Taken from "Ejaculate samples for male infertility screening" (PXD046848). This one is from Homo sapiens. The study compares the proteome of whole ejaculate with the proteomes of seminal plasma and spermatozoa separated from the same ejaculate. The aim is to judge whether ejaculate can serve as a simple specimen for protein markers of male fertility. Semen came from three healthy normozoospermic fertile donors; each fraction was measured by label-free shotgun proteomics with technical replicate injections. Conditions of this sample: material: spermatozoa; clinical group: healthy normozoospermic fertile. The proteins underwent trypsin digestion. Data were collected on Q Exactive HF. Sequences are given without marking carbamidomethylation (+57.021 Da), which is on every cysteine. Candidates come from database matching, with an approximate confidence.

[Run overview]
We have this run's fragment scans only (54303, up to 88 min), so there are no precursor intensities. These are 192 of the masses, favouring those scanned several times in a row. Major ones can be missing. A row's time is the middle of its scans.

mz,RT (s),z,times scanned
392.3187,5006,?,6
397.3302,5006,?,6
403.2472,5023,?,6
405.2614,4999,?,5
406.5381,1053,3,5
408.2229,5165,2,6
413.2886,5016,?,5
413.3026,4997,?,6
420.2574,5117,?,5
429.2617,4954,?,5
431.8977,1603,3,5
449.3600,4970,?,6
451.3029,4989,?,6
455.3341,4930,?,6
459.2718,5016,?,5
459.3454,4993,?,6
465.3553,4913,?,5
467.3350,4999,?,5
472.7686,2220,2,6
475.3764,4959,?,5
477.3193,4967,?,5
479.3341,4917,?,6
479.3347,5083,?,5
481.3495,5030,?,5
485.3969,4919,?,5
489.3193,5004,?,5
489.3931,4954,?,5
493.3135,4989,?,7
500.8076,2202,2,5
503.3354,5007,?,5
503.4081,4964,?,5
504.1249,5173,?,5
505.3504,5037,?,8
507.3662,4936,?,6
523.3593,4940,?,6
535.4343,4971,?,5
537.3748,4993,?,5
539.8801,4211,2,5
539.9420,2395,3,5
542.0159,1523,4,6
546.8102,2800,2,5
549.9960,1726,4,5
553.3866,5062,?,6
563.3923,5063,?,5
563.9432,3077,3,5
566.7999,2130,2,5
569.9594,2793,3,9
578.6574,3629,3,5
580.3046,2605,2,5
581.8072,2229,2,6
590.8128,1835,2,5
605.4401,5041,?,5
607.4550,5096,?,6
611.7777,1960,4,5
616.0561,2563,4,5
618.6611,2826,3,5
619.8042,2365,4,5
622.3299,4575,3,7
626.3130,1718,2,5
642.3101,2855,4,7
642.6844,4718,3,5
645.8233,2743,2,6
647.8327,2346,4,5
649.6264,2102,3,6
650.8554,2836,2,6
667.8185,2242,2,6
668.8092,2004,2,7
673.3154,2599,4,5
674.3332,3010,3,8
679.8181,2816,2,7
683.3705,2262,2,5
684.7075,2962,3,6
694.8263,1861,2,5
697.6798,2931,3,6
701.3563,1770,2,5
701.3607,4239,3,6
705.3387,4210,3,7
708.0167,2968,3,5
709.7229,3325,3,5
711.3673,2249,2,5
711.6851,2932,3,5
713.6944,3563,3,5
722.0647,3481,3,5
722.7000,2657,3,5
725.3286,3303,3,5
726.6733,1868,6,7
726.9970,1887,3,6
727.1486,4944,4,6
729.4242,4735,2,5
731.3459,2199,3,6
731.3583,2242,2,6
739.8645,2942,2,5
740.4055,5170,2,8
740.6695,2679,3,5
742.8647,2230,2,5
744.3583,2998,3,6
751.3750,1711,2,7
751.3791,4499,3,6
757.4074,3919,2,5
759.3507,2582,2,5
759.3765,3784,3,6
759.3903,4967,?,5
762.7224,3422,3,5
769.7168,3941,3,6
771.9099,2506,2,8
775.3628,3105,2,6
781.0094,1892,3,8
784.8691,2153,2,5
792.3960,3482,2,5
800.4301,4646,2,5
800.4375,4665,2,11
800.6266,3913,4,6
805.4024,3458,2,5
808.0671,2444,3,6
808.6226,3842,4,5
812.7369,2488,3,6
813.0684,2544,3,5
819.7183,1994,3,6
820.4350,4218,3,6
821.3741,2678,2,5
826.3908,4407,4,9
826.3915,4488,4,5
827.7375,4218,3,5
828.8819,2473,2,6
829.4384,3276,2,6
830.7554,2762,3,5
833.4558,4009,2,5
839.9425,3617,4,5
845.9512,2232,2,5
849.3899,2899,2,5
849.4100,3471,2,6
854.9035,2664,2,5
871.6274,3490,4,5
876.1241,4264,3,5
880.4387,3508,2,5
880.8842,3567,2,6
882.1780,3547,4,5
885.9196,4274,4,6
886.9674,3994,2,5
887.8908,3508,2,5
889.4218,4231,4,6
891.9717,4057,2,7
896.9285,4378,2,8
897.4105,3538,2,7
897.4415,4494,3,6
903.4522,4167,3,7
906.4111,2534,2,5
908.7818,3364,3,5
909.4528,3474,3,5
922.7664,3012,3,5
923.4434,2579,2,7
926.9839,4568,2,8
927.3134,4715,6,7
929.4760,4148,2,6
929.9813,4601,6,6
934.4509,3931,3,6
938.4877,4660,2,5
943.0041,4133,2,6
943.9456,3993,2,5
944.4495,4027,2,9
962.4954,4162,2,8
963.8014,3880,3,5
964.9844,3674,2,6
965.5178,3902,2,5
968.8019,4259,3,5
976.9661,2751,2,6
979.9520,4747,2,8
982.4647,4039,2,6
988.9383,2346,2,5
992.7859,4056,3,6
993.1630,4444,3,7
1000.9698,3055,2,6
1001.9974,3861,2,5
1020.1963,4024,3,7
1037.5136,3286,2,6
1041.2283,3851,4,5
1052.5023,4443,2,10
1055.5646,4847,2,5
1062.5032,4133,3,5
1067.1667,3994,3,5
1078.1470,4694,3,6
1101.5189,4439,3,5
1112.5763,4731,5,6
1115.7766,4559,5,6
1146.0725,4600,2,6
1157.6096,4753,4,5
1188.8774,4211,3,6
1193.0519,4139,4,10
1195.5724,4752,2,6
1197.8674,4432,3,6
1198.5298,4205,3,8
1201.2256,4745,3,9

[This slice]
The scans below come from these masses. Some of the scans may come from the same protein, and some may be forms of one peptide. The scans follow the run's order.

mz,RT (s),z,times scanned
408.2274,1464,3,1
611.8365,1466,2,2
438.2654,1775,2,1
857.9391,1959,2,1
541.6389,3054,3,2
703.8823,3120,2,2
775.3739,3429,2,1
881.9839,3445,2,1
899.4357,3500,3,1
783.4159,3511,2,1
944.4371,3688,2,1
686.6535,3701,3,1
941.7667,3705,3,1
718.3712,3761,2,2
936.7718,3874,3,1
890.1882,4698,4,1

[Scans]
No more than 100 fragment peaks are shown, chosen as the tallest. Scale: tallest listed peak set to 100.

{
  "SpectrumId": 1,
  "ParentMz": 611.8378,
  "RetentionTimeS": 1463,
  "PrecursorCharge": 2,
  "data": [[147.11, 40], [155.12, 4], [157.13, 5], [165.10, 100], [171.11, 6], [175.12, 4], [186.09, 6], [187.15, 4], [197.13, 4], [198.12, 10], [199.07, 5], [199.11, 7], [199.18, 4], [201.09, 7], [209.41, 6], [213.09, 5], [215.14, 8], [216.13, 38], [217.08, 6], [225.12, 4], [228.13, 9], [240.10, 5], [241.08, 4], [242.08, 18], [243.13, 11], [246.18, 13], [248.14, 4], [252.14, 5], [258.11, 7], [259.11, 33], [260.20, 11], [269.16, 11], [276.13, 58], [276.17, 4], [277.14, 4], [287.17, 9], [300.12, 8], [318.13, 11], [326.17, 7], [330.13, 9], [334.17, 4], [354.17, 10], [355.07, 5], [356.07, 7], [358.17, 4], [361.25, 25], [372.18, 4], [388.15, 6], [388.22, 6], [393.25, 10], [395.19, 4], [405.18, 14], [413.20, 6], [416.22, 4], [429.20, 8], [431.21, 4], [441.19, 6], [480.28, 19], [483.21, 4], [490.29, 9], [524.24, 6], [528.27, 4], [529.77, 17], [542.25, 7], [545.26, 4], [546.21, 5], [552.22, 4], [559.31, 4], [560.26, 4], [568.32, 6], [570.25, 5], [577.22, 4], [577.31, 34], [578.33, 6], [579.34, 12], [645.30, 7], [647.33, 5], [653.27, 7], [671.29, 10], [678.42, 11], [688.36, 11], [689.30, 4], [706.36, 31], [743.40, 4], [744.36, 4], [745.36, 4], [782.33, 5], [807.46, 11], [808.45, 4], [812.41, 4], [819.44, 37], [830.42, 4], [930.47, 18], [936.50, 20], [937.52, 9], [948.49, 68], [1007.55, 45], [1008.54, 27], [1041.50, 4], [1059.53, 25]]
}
Likeliest peptide: SKAEEVVSFVK
Posterior probability: 99%
Peak assignments: y9+ 1007.55; y1+ 147.11; b2+ 216.13; b10-NH3+ 1059.53; y8+ 936.50; y4+ 480.28; b10-H2O++ 529.77; y2+ 246.18; y5+ 579.34; y7+ 807.46; b3-H2O+ 269.16; y6+ 678.42; b2-H2O+ 198.12; y3+ 393.25; b3+ 287.17; internal AEE 330.13; internal AEEV 429.20; b2-NH3+ 199.11; y10++ 568.32; a4+ 388.22; b4+ 416.22; b8-H2O+ 812.41; y10-H2O++ 559.31; b8+ 830.42; b7+ 743.40; b5+ 545.26; internal VSF 334.17
Probable co-eluting peptide: FQELESETLK (2+), giving y2+ 260.20; b2+ 276.13; b3+ 405.18; y4+ 490.29; y6+ 706.36; y7+ 819.44; y8+ 948.49

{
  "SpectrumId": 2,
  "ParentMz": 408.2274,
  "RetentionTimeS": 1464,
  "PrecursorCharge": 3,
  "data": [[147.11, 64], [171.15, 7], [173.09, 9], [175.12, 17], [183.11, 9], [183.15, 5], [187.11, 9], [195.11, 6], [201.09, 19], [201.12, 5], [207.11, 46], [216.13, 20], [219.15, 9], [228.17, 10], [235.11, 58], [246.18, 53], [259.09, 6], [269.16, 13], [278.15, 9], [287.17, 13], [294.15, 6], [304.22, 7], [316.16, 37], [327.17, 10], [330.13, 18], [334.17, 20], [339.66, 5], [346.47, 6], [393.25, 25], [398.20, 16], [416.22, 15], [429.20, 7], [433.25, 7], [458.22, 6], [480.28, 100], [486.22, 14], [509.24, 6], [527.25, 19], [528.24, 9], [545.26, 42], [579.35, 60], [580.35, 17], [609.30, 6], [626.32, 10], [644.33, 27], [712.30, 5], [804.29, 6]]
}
Same neutral mass as scan 1, at another charge and at about the same time. Shared peaks include scan 1's b3+, b4+, b5+, y1+, y2+, y3+, y4+ and y5+.
Likeliest peptide: SKAEEVVSFVK
Posterior probability: 99%
Peak assignments: y4+ 480.28; y1+ 147.11; y5+ 579.35; internal SF 235.11; y2+ 246.18; internal SF-CO 207.11; b5+ 545.26; internal VSF-H2O 316.16; b6+ 644.33; y3+ 393.25; internal VSF 334.17; b2+ 216.13; b5-H2O+ 527.25; internal AE 201.09; b4-H2O+ 398.20; b4+ 416.22; b3+ 287.17; b3-H2O+ 269.16; b6-H2O+ 626.32; y2-H2O+ 228.17; internal AE-CO 173.09; internal VS 187.11; internal AEEV 429.20; internal VVSF 433.25; internal KAEE 458.22; internal EE 259.09

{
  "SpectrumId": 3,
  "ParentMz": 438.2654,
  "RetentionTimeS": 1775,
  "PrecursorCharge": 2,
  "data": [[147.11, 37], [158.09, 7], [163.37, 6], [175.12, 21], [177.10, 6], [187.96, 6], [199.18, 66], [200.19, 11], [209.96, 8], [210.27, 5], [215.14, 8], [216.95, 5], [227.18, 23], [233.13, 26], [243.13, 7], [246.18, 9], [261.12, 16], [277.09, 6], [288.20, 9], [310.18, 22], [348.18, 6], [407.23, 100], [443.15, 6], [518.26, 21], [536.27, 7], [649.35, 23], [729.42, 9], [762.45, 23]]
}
Likeliest peptide: LLLEPYK
Posterior probability: 65%
Runners-up: ILLEPYK (30%)
I/L variants: identical fragment masses.
Peak assignments under the best match: y3+ 407.23; a2+ 199.18; y1+ 147.11; internal PY-CO 233.13; b2+ 227.18; y6+ 762.45; y5+ 649.35; y2+ 310.18; y4-H2O+ 518.26; internal PY 261.12; a2+ 13C 200.19; b6+ 729.42; internal LE-CO 215.14; y4+ 536.27; internal LE 243.13

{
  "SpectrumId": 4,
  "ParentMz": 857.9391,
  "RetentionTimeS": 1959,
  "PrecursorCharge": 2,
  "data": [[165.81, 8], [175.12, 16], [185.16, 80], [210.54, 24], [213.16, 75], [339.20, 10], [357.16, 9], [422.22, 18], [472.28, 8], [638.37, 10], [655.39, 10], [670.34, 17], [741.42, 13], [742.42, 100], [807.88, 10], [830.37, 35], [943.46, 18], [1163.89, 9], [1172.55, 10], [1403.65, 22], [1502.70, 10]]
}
Likeliest peptide: VIVGSSTQLCTFSSTK
Posterior probability: 90%
Peak assignments: a2+ 185.16; b2+ 213.16; y7+ 830.37; y13+ 1403.65; y4+ 422.22; y8+ 943.46; y6+ 670.34; y10+ 1172.55; y14+ 1502.70

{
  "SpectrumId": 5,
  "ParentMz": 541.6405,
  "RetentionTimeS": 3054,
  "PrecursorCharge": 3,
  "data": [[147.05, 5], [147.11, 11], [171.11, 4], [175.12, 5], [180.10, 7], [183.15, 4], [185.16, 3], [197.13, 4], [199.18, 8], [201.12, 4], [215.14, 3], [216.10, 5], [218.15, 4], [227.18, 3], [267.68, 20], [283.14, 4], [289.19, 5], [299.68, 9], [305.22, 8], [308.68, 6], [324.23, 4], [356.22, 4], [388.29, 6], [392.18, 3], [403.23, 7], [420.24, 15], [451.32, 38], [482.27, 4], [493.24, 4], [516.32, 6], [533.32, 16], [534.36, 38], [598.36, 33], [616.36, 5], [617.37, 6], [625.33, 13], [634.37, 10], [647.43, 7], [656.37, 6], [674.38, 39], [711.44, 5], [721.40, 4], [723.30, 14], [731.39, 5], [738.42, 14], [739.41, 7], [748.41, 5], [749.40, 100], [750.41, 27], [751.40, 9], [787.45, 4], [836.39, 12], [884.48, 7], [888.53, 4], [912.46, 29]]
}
Likeliest peptide: not identified

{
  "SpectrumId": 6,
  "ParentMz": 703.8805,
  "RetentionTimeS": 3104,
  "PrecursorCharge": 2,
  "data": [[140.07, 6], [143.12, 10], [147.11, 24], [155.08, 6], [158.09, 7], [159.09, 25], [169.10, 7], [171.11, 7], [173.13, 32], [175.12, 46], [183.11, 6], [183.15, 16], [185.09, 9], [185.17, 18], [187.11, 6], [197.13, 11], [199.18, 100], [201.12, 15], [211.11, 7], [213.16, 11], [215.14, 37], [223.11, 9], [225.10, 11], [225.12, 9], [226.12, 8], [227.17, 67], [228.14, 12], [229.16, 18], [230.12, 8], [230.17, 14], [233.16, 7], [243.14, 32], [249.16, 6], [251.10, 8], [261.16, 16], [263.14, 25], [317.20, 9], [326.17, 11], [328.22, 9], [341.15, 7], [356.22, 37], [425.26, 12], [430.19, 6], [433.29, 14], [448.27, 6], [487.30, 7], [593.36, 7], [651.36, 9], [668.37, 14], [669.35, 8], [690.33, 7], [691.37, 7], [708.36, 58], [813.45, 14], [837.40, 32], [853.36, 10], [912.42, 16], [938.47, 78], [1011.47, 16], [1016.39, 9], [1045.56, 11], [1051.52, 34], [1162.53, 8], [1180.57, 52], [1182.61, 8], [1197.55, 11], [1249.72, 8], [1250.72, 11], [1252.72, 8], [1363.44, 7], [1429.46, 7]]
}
Likeliest peptide: LLEITEGSEFLR
Posterior probability: 99%
Peak assignments: a2+ 199.18; y8+ 938.47; b2+ 227.17; y6+ 708.36; y10+ 1180.57; y1+ 175.12; internal IT 215.14; b3+ 356.22; y9+ 1051.52; y7+ 837.40; internal FL 261.16; internal IT-H2O 197.13; y5+ 651.36; a3+ 328.22; internal FL-CO 233.16; y1-NH3+ 158.09

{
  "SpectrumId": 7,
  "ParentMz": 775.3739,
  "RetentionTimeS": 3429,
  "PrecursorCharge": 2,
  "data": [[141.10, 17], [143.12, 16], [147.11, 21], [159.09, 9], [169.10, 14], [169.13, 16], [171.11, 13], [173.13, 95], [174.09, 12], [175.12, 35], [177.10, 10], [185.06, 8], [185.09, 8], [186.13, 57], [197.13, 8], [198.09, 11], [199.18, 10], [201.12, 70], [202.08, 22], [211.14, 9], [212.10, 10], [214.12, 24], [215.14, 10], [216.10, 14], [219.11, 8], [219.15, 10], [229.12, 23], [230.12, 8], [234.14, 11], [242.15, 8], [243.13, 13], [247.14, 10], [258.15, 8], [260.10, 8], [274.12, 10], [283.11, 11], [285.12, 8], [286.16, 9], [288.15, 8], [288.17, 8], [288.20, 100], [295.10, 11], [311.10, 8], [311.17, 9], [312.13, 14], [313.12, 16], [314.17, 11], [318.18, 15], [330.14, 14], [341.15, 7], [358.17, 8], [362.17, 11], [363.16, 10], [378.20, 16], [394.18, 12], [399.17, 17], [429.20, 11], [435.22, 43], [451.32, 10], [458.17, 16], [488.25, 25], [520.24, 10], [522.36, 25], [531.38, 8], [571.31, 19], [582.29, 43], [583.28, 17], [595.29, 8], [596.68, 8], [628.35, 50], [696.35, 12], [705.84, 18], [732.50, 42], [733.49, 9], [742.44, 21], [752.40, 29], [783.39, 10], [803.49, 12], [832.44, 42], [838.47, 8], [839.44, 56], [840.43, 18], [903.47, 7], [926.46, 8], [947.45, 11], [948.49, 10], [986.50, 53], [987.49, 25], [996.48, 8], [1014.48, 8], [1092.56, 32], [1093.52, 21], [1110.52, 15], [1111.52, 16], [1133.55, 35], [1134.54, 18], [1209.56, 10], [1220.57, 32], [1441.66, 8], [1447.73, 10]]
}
Likeliest peptide: NSQSFFSGLFGGSSK
Posterior probability: 90%
Peak assignments: y9+ 839.44; y10+ 986.50; y6+ 582.29; y5+ 435.22; y11+ 1133.55; y8+ 752.40; b2+ 202.08; y1+ 147.11; b4-H2O+ 399.17; b3-NH3+ 313.12; y4+ 378.20; internal GLF 318.18; b3+ 330.14; b3-H2O+ 312.13; a2+ 174.09; y2+ 234.14; internal QSF 363.16; internal SGL 258.15; b2-NH3+ 185.06

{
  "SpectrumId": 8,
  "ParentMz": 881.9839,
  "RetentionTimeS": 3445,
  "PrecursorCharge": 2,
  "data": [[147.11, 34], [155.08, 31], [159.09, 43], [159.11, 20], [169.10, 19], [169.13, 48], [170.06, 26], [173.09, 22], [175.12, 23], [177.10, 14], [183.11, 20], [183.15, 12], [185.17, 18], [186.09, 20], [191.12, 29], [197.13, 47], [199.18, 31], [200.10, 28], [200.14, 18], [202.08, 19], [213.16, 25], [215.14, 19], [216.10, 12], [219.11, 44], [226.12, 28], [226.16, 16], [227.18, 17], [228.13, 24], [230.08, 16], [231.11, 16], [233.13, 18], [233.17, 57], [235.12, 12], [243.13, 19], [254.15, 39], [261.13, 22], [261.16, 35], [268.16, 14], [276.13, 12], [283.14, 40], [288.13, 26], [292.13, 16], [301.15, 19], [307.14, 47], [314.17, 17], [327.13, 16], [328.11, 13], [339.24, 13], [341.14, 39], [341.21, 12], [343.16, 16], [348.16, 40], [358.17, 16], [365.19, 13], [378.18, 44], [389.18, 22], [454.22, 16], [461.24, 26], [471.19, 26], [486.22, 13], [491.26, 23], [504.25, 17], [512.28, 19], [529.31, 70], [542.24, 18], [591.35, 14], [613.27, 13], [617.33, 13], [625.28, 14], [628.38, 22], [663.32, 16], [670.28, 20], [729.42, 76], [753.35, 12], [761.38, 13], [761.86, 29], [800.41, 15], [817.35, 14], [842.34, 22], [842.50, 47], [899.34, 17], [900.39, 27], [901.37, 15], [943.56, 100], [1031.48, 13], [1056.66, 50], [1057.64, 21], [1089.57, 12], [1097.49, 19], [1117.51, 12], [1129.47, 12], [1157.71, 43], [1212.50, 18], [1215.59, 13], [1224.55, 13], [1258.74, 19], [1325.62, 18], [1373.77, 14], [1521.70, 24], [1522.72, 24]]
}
Likeliest peptide: FLEDTTLTITVPAVSR
Posterior probability: 99%
Peak assignments: y9+ 943.56; y7+ 729.42; y5+ 529.31; a2+ 233.17; y10+ 1056.66; y8+ 842.50; y11+ 1157.71; b2+ 261.16; y1+ 175.12; y6+ 628.38; y12+ 1258.74; y5-NH3+ 512.28; y13+ 1373.77; internal VPA 268.16

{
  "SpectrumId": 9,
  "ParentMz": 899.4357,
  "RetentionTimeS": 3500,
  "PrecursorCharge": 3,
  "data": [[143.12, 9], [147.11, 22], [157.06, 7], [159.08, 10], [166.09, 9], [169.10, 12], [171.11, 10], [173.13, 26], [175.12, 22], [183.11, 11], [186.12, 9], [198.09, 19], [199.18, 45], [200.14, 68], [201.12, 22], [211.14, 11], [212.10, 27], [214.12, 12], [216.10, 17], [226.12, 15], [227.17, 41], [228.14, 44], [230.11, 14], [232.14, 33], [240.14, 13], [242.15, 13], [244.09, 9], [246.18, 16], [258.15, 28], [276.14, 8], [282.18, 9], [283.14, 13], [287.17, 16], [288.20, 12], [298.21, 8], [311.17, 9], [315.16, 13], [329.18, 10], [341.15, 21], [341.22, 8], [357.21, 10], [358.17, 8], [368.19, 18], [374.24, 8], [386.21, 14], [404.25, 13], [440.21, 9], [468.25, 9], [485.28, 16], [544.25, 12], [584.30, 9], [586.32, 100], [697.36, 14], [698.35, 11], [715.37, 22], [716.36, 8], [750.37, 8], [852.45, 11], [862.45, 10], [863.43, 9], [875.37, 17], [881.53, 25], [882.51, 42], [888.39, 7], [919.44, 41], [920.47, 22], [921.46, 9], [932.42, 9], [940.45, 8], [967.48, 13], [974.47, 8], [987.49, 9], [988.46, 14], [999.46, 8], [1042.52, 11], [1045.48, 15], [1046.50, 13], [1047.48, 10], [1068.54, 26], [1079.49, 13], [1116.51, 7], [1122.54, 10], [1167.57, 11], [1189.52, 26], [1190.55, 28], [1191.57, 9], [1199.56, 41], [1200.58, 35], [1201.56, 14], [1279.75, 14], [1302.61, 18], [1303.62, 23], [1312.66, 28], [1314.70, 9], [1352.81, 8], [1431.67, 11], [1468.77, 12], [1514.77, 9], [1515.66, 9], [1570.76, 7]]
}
Likeliest peptide: no reliable match

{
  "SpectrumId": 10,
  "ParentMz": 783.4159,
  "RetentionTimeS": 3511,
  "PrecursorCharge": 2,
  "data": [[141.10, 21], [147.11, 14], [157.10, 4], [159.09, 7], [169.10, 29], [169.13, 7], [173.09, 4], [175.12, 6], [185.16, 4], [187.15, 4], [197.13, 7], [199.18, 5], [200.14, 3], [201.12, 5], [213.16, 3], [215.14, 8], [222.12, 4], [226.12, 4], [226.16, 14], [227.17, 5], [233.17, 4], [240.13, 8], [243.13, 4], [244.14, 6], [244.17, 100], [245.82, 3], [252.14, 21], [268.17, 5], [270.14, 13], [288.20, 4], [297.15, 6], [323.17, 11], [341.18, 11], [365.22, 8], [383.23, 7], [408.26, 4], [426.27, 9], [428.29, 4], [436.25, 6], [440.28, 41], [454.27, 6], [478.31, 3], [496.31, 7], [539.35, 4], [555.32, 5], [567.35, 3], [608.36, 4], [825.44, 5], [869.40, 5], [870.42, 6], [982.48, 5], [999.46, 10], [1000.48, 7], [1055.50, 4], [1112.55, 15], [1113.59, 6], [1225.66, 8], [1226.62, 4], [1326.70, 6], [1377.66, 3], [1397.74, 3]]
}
Likeliest peptide: APATLLEEWDPVPK
Posterior probability: 99%
Peak assignments: y2+ 244.17; y4+ 440.28; b2+ 169.10; internal PAT-H2O 252.14; a2+ 141.10; y9+ 1112.55; y1+ 147.11; y2-H2O+ 226.16; internal PAT 270.14; b4-H2O+ 323.17; b4+ 341.18; y10+ 1225.66; b3+ 240.13; internal TL 215.14; W immonium 159.09; internal PV-CO 169.13; internal PV 197.13; internal PATLL 496.31; internal PATL 383.23; b5-H2O+ 436.25; y11+ 1326.70; b5+ 454.27; internal LL-CO 199.18; y5+ 555.32; b8+ 825.44; internal LL 227.17; internal TL-CO 187.15; internal LE 243.13; b3-H2O+ 222.12; internal AT 173.09; y12+ 1397.74; b6+ 567.35

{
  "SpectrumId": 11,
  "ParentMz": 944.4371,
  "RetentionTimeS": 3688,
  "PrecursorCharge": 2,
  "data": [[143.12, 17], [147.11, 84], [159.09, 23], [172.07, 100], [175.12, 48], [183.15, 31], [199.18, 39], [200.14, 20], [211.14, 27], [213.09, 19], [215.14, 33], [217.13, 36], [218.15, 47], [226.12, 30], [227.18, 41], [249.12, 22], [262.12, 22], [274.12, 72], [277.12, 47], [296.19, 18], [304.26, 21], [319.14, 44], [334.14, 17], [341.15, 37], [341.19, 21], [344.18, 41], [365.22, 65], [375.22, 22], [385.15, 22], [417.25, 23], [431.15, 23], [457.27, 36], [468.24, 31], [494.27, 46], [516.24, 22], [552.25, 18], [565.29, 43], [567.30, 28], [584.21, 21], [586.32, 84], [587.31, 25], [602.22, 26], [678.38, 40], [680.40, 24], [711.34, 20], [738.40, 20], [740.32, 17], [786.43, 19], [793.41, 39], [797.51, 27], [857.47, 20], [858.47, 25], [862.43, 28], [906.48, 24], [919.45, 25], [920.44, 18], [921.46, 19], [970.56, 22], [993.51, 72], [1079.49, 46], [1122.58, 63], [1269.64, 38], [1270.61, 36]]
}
Likeliest peptide: GNFEGNFESLDLAEFAK
Posterior probability: 99%
Peak assignments: b2+ 172.07; y1+ 147.11; y9+ 993.51; y3+ 365.22; y10+ 1122.58; y2+ 218.15; y4+ 494.27; b3+ 319.14; y5+ 565.29; y6+ 678.38; y7+ 793.41; y11+ 1269.64; b6-NH3+ 602.22; y8+ 906.48; b4-NH3+ 431.15; y2-H2O+ 200.14; internal FEG 334.14

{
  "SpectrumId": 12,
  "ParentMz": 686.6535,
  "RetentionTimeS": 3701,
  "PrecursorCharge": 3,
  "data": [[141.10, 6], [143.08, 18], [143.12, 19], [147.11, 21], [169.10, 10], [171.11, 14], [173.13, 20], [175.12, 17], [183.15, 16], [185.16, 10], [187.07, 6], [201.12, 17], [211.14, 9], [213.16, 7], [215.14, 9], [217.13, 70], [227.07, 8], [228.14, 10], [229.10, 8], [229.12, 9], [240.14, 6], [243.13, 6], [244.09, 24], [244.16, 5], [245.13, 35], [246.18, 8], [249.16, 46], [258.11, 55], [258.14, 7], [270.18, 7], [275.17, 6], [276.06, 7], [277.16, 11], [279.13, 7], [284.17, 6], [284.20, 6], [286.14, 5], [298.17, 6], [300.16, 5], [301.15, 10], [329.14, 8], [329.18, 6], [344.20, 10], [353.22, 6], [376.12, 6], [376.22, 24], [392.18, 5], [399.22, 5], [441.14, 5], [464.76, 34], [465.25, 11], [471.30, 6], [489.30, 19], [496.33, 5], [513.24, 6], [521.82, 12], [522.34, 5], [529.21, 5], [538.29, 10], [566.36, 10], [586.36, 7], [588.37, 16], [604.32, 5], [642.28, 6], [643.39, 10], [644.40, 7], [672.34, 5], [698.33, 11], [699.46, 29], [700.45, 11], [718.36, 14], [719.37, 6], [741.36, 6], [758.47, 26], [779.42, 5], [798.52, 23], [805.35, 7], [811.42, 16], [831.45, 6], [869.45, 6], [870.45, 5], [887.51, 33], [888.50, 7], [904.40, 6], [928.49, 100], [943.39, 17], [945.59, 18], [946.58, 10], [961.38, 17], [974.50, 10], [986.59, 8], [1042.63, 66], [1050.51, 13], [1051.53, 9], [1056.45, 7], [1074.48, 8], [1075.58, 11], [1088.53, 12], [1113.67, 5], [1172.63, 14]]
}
Likeliest peptide: YLDQMEDLYEDFHIVK
Posterior probability: 60%
Runners-up: none of these (40%)
Peak assignments: a2+ 249.16; y1+ 147.11; y8+ 1050.51; b2+ 277.16; y5+ 643.39; y2+ 246.18; y7-H2O+ 869.45; b3+ 392.18; y4+ 496.33; y7-NH3+ 870.45
Probable co-eluting peptide: LGGTIDDCELVEGLVLTQK (3+), giving b2+ 171.11; b4+ 329.18; y3+ 376.22; y4+ 489.30; y5+ 588.37; y7+ 758.47; y8+ 887.51; b9+ 961.38

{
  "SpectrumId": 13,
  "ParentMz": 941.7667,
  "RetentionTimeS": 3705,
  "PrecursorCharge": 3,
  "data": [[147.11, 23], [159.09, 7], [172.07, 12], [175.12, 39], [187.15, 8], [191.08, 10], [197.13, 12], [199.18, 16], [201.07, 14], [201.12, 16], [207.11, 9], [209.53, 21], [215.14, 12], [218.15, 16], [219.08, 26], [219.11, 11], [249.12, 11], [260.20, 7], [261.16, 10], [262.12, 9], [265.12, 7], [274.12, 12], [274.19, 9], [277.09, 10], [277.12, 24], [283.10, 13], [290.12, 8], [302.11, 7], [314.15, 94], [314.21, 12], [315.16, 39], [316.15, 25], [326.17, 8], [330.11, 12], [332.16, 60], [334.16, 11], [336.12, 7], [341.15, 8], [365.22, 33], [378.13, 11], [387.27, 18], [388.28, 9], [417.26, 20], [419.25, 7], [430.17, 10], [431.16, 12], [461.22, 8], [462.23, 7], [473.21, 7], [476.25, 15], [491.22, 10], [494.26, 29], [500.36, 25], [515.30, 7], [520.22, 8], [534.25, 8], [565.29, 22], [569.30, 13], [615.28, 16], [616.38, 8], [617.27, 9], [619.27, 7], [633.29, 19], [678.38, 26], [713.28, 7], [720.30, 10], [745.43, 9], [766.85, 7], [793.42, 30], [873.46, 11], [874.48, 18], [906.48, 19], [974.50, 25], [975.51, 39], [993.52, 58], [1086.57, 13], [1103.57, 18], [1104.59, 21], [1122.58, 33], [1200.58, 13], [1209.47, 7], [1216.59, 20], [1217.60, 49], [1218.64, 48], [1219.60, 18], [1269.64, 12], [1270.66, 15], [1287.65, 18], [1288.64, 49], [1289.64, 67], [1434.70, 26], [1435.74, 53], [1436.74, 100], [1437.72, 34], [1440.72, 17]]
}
Likeliest peptide: LTEM[+15.9949]AASSQGNFEGNFESLDLAEFAK at M+1
Posterior probability: 90%
Peak assignments: y9+ 993.52; y9-H2O+ 975.51; y3+ 365.22; y10+ 1122.58; y7+ 793.42; y4+ 494.26; y6+ 678.38; internal SLD 316.15; y1+ 147.11; y5+ 565.29; b6+ 633.29; y8+ 906.48; y13+ 1440.72; b6-H2O+ 615.28; y2-NH3+ 201.12; y2+ 218.15; y4-H2O+ 476.25; y11+ 1269.64; b2-H2O+ 197.13; b2+ 215.14; internal TEM[+15.9949] 378.13; b4+ 491.22; internal M[+15.9949]AA 290.12; a2+ 187.15; b3-H2O+ 326.17; b4-H2O+ 473.21

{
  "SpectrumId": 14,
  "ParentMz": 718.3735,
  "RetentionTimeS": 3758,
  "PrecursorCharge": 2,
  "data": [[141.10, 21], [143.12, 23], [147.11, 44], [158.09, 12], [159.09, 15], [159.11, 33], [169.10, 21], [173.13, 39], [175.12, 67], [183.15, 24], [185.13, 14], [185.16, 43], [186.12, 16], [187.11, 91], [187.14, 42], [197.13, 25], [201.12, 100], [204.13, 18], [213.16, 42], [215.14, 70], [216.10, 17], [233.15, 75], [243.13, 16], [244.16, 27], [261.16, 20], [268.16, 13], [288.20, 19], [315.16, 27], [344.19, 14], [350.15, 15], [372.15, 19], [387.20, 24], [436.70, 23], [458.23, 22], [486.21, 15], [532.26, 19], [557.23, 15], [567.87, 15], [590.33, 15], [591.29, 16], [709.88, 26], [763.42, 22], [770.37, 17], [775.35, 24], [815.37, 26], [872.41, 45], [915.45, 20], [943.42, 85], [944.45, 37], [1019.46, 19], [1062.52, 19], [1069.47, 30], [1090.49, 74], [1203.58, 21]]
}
Likeliest peptide: APFAAHGYGAFLTL
Posterior probability: 99%
Peak assignments: b10+ 943.42; y2+ 233.15; b11+ 1090.49; y2-H2O+ 215.14; b9+ 872.41; b8+ 815.37; b4+ 387.20; b9++ 436.70; b5+ 458.23; a2+ 141.10; b2+ 169.10; b12+ 1203.58

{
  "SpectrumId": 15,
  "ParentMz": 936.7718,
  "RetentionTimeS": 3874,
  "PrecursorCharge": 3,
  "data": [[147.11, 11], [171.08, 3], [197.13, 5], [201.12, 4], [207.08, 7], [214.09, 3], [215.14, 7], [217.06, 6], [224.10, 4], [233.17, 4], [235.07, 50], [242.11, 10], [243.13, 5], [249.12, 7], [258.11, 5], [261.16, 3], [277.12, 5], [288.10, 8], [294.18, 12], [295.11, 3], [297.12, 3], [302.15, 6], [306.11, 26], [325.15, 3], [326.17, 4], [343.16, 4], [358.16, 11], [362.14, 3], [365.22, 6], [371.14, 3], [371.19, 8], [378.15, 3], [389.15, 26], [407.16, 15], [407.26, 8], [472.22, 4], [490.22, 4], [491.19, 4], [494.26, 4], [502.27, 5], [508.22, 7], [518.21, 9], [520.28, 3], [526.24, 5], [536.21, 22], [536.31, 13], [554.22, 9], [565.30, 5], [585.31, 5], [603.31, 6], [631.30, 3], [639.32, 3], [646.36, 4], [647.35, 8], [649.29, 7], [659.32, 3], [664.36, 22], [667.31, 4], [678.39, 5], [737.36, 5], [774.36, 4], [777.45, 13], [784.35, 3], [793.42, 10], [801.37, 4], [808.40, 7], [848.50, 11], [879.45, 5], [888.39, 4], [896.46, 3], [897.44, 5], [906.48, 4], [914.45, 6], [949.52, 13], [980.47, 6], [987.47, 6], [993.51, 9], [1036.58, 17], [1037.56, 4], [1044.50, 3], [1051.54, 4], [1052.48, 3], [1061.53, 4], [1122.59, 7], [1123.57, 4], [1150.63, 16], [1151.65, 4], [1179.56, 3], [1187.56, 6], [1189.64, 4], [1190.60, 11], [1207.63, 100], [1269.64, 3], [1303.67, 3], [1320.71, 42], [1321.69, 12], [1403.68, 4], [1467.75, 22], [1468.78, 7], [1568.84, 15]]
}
Likeliest peptide: LTEMAASSQGNFEGNFESLDLAEFAK at M+2
Posterior probability: 75%
Runners-up: LTEMAASSQGNFEGN[+0.9840]FESLDLAEFAK at M+1 (5%); LTEMAASSQGN[+0.9840]FEGNFESLDLAEFAK at M+1 (5%)
Deamidation and a 13C precursor both add about 1 Da.
Peak assignments under the best match: y1+ 147.11; y7+ 793.42; y9+ 993.51; b2+ 215.14; y10+ 1122.59; y3+ 365.22; y5+ 565.30; y6+ 678.39; b2-H2O+ 197.13; b3-H2O+ 326.17; y8+ 906.48; y2-NH3+ 201.12; y4+ 494.26; y11+ 1269.64

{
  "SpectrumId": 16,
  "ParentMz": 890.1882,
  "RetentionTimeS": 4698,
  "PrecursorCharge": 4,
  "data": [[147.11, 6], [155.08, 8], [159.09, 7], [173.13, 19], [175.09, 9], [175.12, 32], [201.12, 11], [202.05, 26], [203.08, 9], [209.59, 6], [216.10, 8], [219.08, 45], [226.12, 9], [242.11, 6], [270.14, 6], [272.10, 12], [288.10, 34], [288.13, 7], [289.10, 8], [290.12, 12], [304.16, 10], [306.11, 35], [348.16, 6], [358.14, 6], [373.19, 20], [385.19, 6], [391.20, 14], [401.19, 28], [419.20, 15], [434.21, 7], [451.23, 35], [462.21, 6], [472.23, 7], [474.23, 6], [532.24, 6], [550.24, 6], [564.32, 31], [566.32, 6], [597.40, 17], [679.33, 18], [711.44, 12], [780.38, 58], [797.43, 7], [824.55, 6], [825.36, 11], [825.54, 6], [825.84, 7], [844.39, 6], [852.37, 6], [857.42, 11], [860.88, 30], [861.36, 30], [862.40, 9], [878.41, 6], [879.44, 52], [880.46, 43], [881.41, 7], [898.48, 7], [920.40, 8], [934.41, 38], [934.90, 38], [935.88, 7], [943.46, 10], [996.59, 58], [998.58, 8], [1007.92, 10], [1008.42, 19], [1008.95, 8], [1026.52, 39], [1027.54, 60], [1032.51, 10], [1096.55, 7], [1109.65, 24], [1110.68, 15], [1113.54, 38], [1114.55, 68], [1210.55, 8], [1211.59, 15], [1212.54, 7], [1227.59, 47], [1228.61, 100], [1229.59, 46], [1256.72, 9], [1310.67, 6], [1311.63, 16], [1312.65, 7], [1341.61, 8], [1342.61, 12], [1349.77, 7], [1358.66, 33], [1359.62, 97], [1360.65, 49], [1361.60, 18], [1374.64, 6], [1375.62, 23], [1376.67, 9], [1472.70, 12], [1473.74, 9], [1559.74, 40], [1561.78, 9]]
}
Likeliest peptide: TPAAEHAFEHWQEDAFFASQFLN[+0.9840]GLNPVLIR at M+1
Posterior probability: 50%
Runners-up: TPAAEHAFEHWQEDAFFASQFLNGLN[+0.9840]PVLIR at M+1 (10%); none of these (40%)
Peak assignments under the best match: y9+ 996.59; b16++ 934.41; y1+ 175.12; b15++ 860.88; y10+ 1109.65; b17++ 13C 1008.42; y5+ 597.40; y6+ 711.44; b14++ 825.36; b17++ 1007.92; y11+ 1256.72; W immonium 159.09; y28+++ 1096.55; b15-NH3++ 852.37; y7+ 824.55; b3+ 270.14

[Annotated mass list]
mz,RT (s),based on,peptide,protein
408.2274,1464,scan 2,SKAEEVVSFVK,FUNDC2
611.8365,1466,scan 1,SKAEEVVSFVK,FUNDC2
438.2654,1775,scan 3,LLLEPYK (I or L uncertain),GET3 (or a close relative)
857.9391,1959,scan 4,VIVGSSTQLCTFSSTK,SLC25A35
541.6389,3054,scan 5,unlabelled,-
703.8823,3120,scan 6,LLEITEGSEFLR,ISCA2
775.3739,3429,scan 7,NSQSFFSGLFGGSSK,NAPA
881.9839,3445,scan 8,FLEDTTLTITVPAVSR,SPMAP2
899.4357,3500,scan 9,unlabelled,-
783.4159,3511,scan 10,APATLLEEWDPVPK,SPMAP2
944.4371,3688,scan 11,GNFEGNFESLDLAEFAK,FUNDC2
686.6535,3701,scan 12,YLDQMEDLYEDFHIVK (uncertain),"GET3, if the peptide is right"
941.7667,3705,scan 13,LTEM[+15.9949]AASSQGNFEGNFESLDLAEFAK at M+1,FUNDC2
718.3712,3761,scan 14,APFAAHGYGAFLTL,PSMB2
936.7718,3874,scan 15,LTEMAASSQGNFEGNFESLDLAEFAK at M+2 (uncertain),FUNDC2
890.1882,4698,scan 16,TPAAEHAFEHWQEDAFFASQFLN[+0.9840]GLNPVLIR at M+1 (uncertain),"ALOX15B, if the peptide is right"

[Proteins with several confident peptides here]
- Scans 1, 2, 11, 13 and 15: 3 peptides of FUN14 domain-containing protein 2 (FUNDC2, Q9BWH2). These scans cover residues 36-61 and 160-170 of its 189 residues.
- Scans 8 and 10: 2 peptides of Sperm microtubule associated protein 2 (SPMAP2, Q9P2T0). These scans cover residues 177-192 and 276-289 of its 379 residues.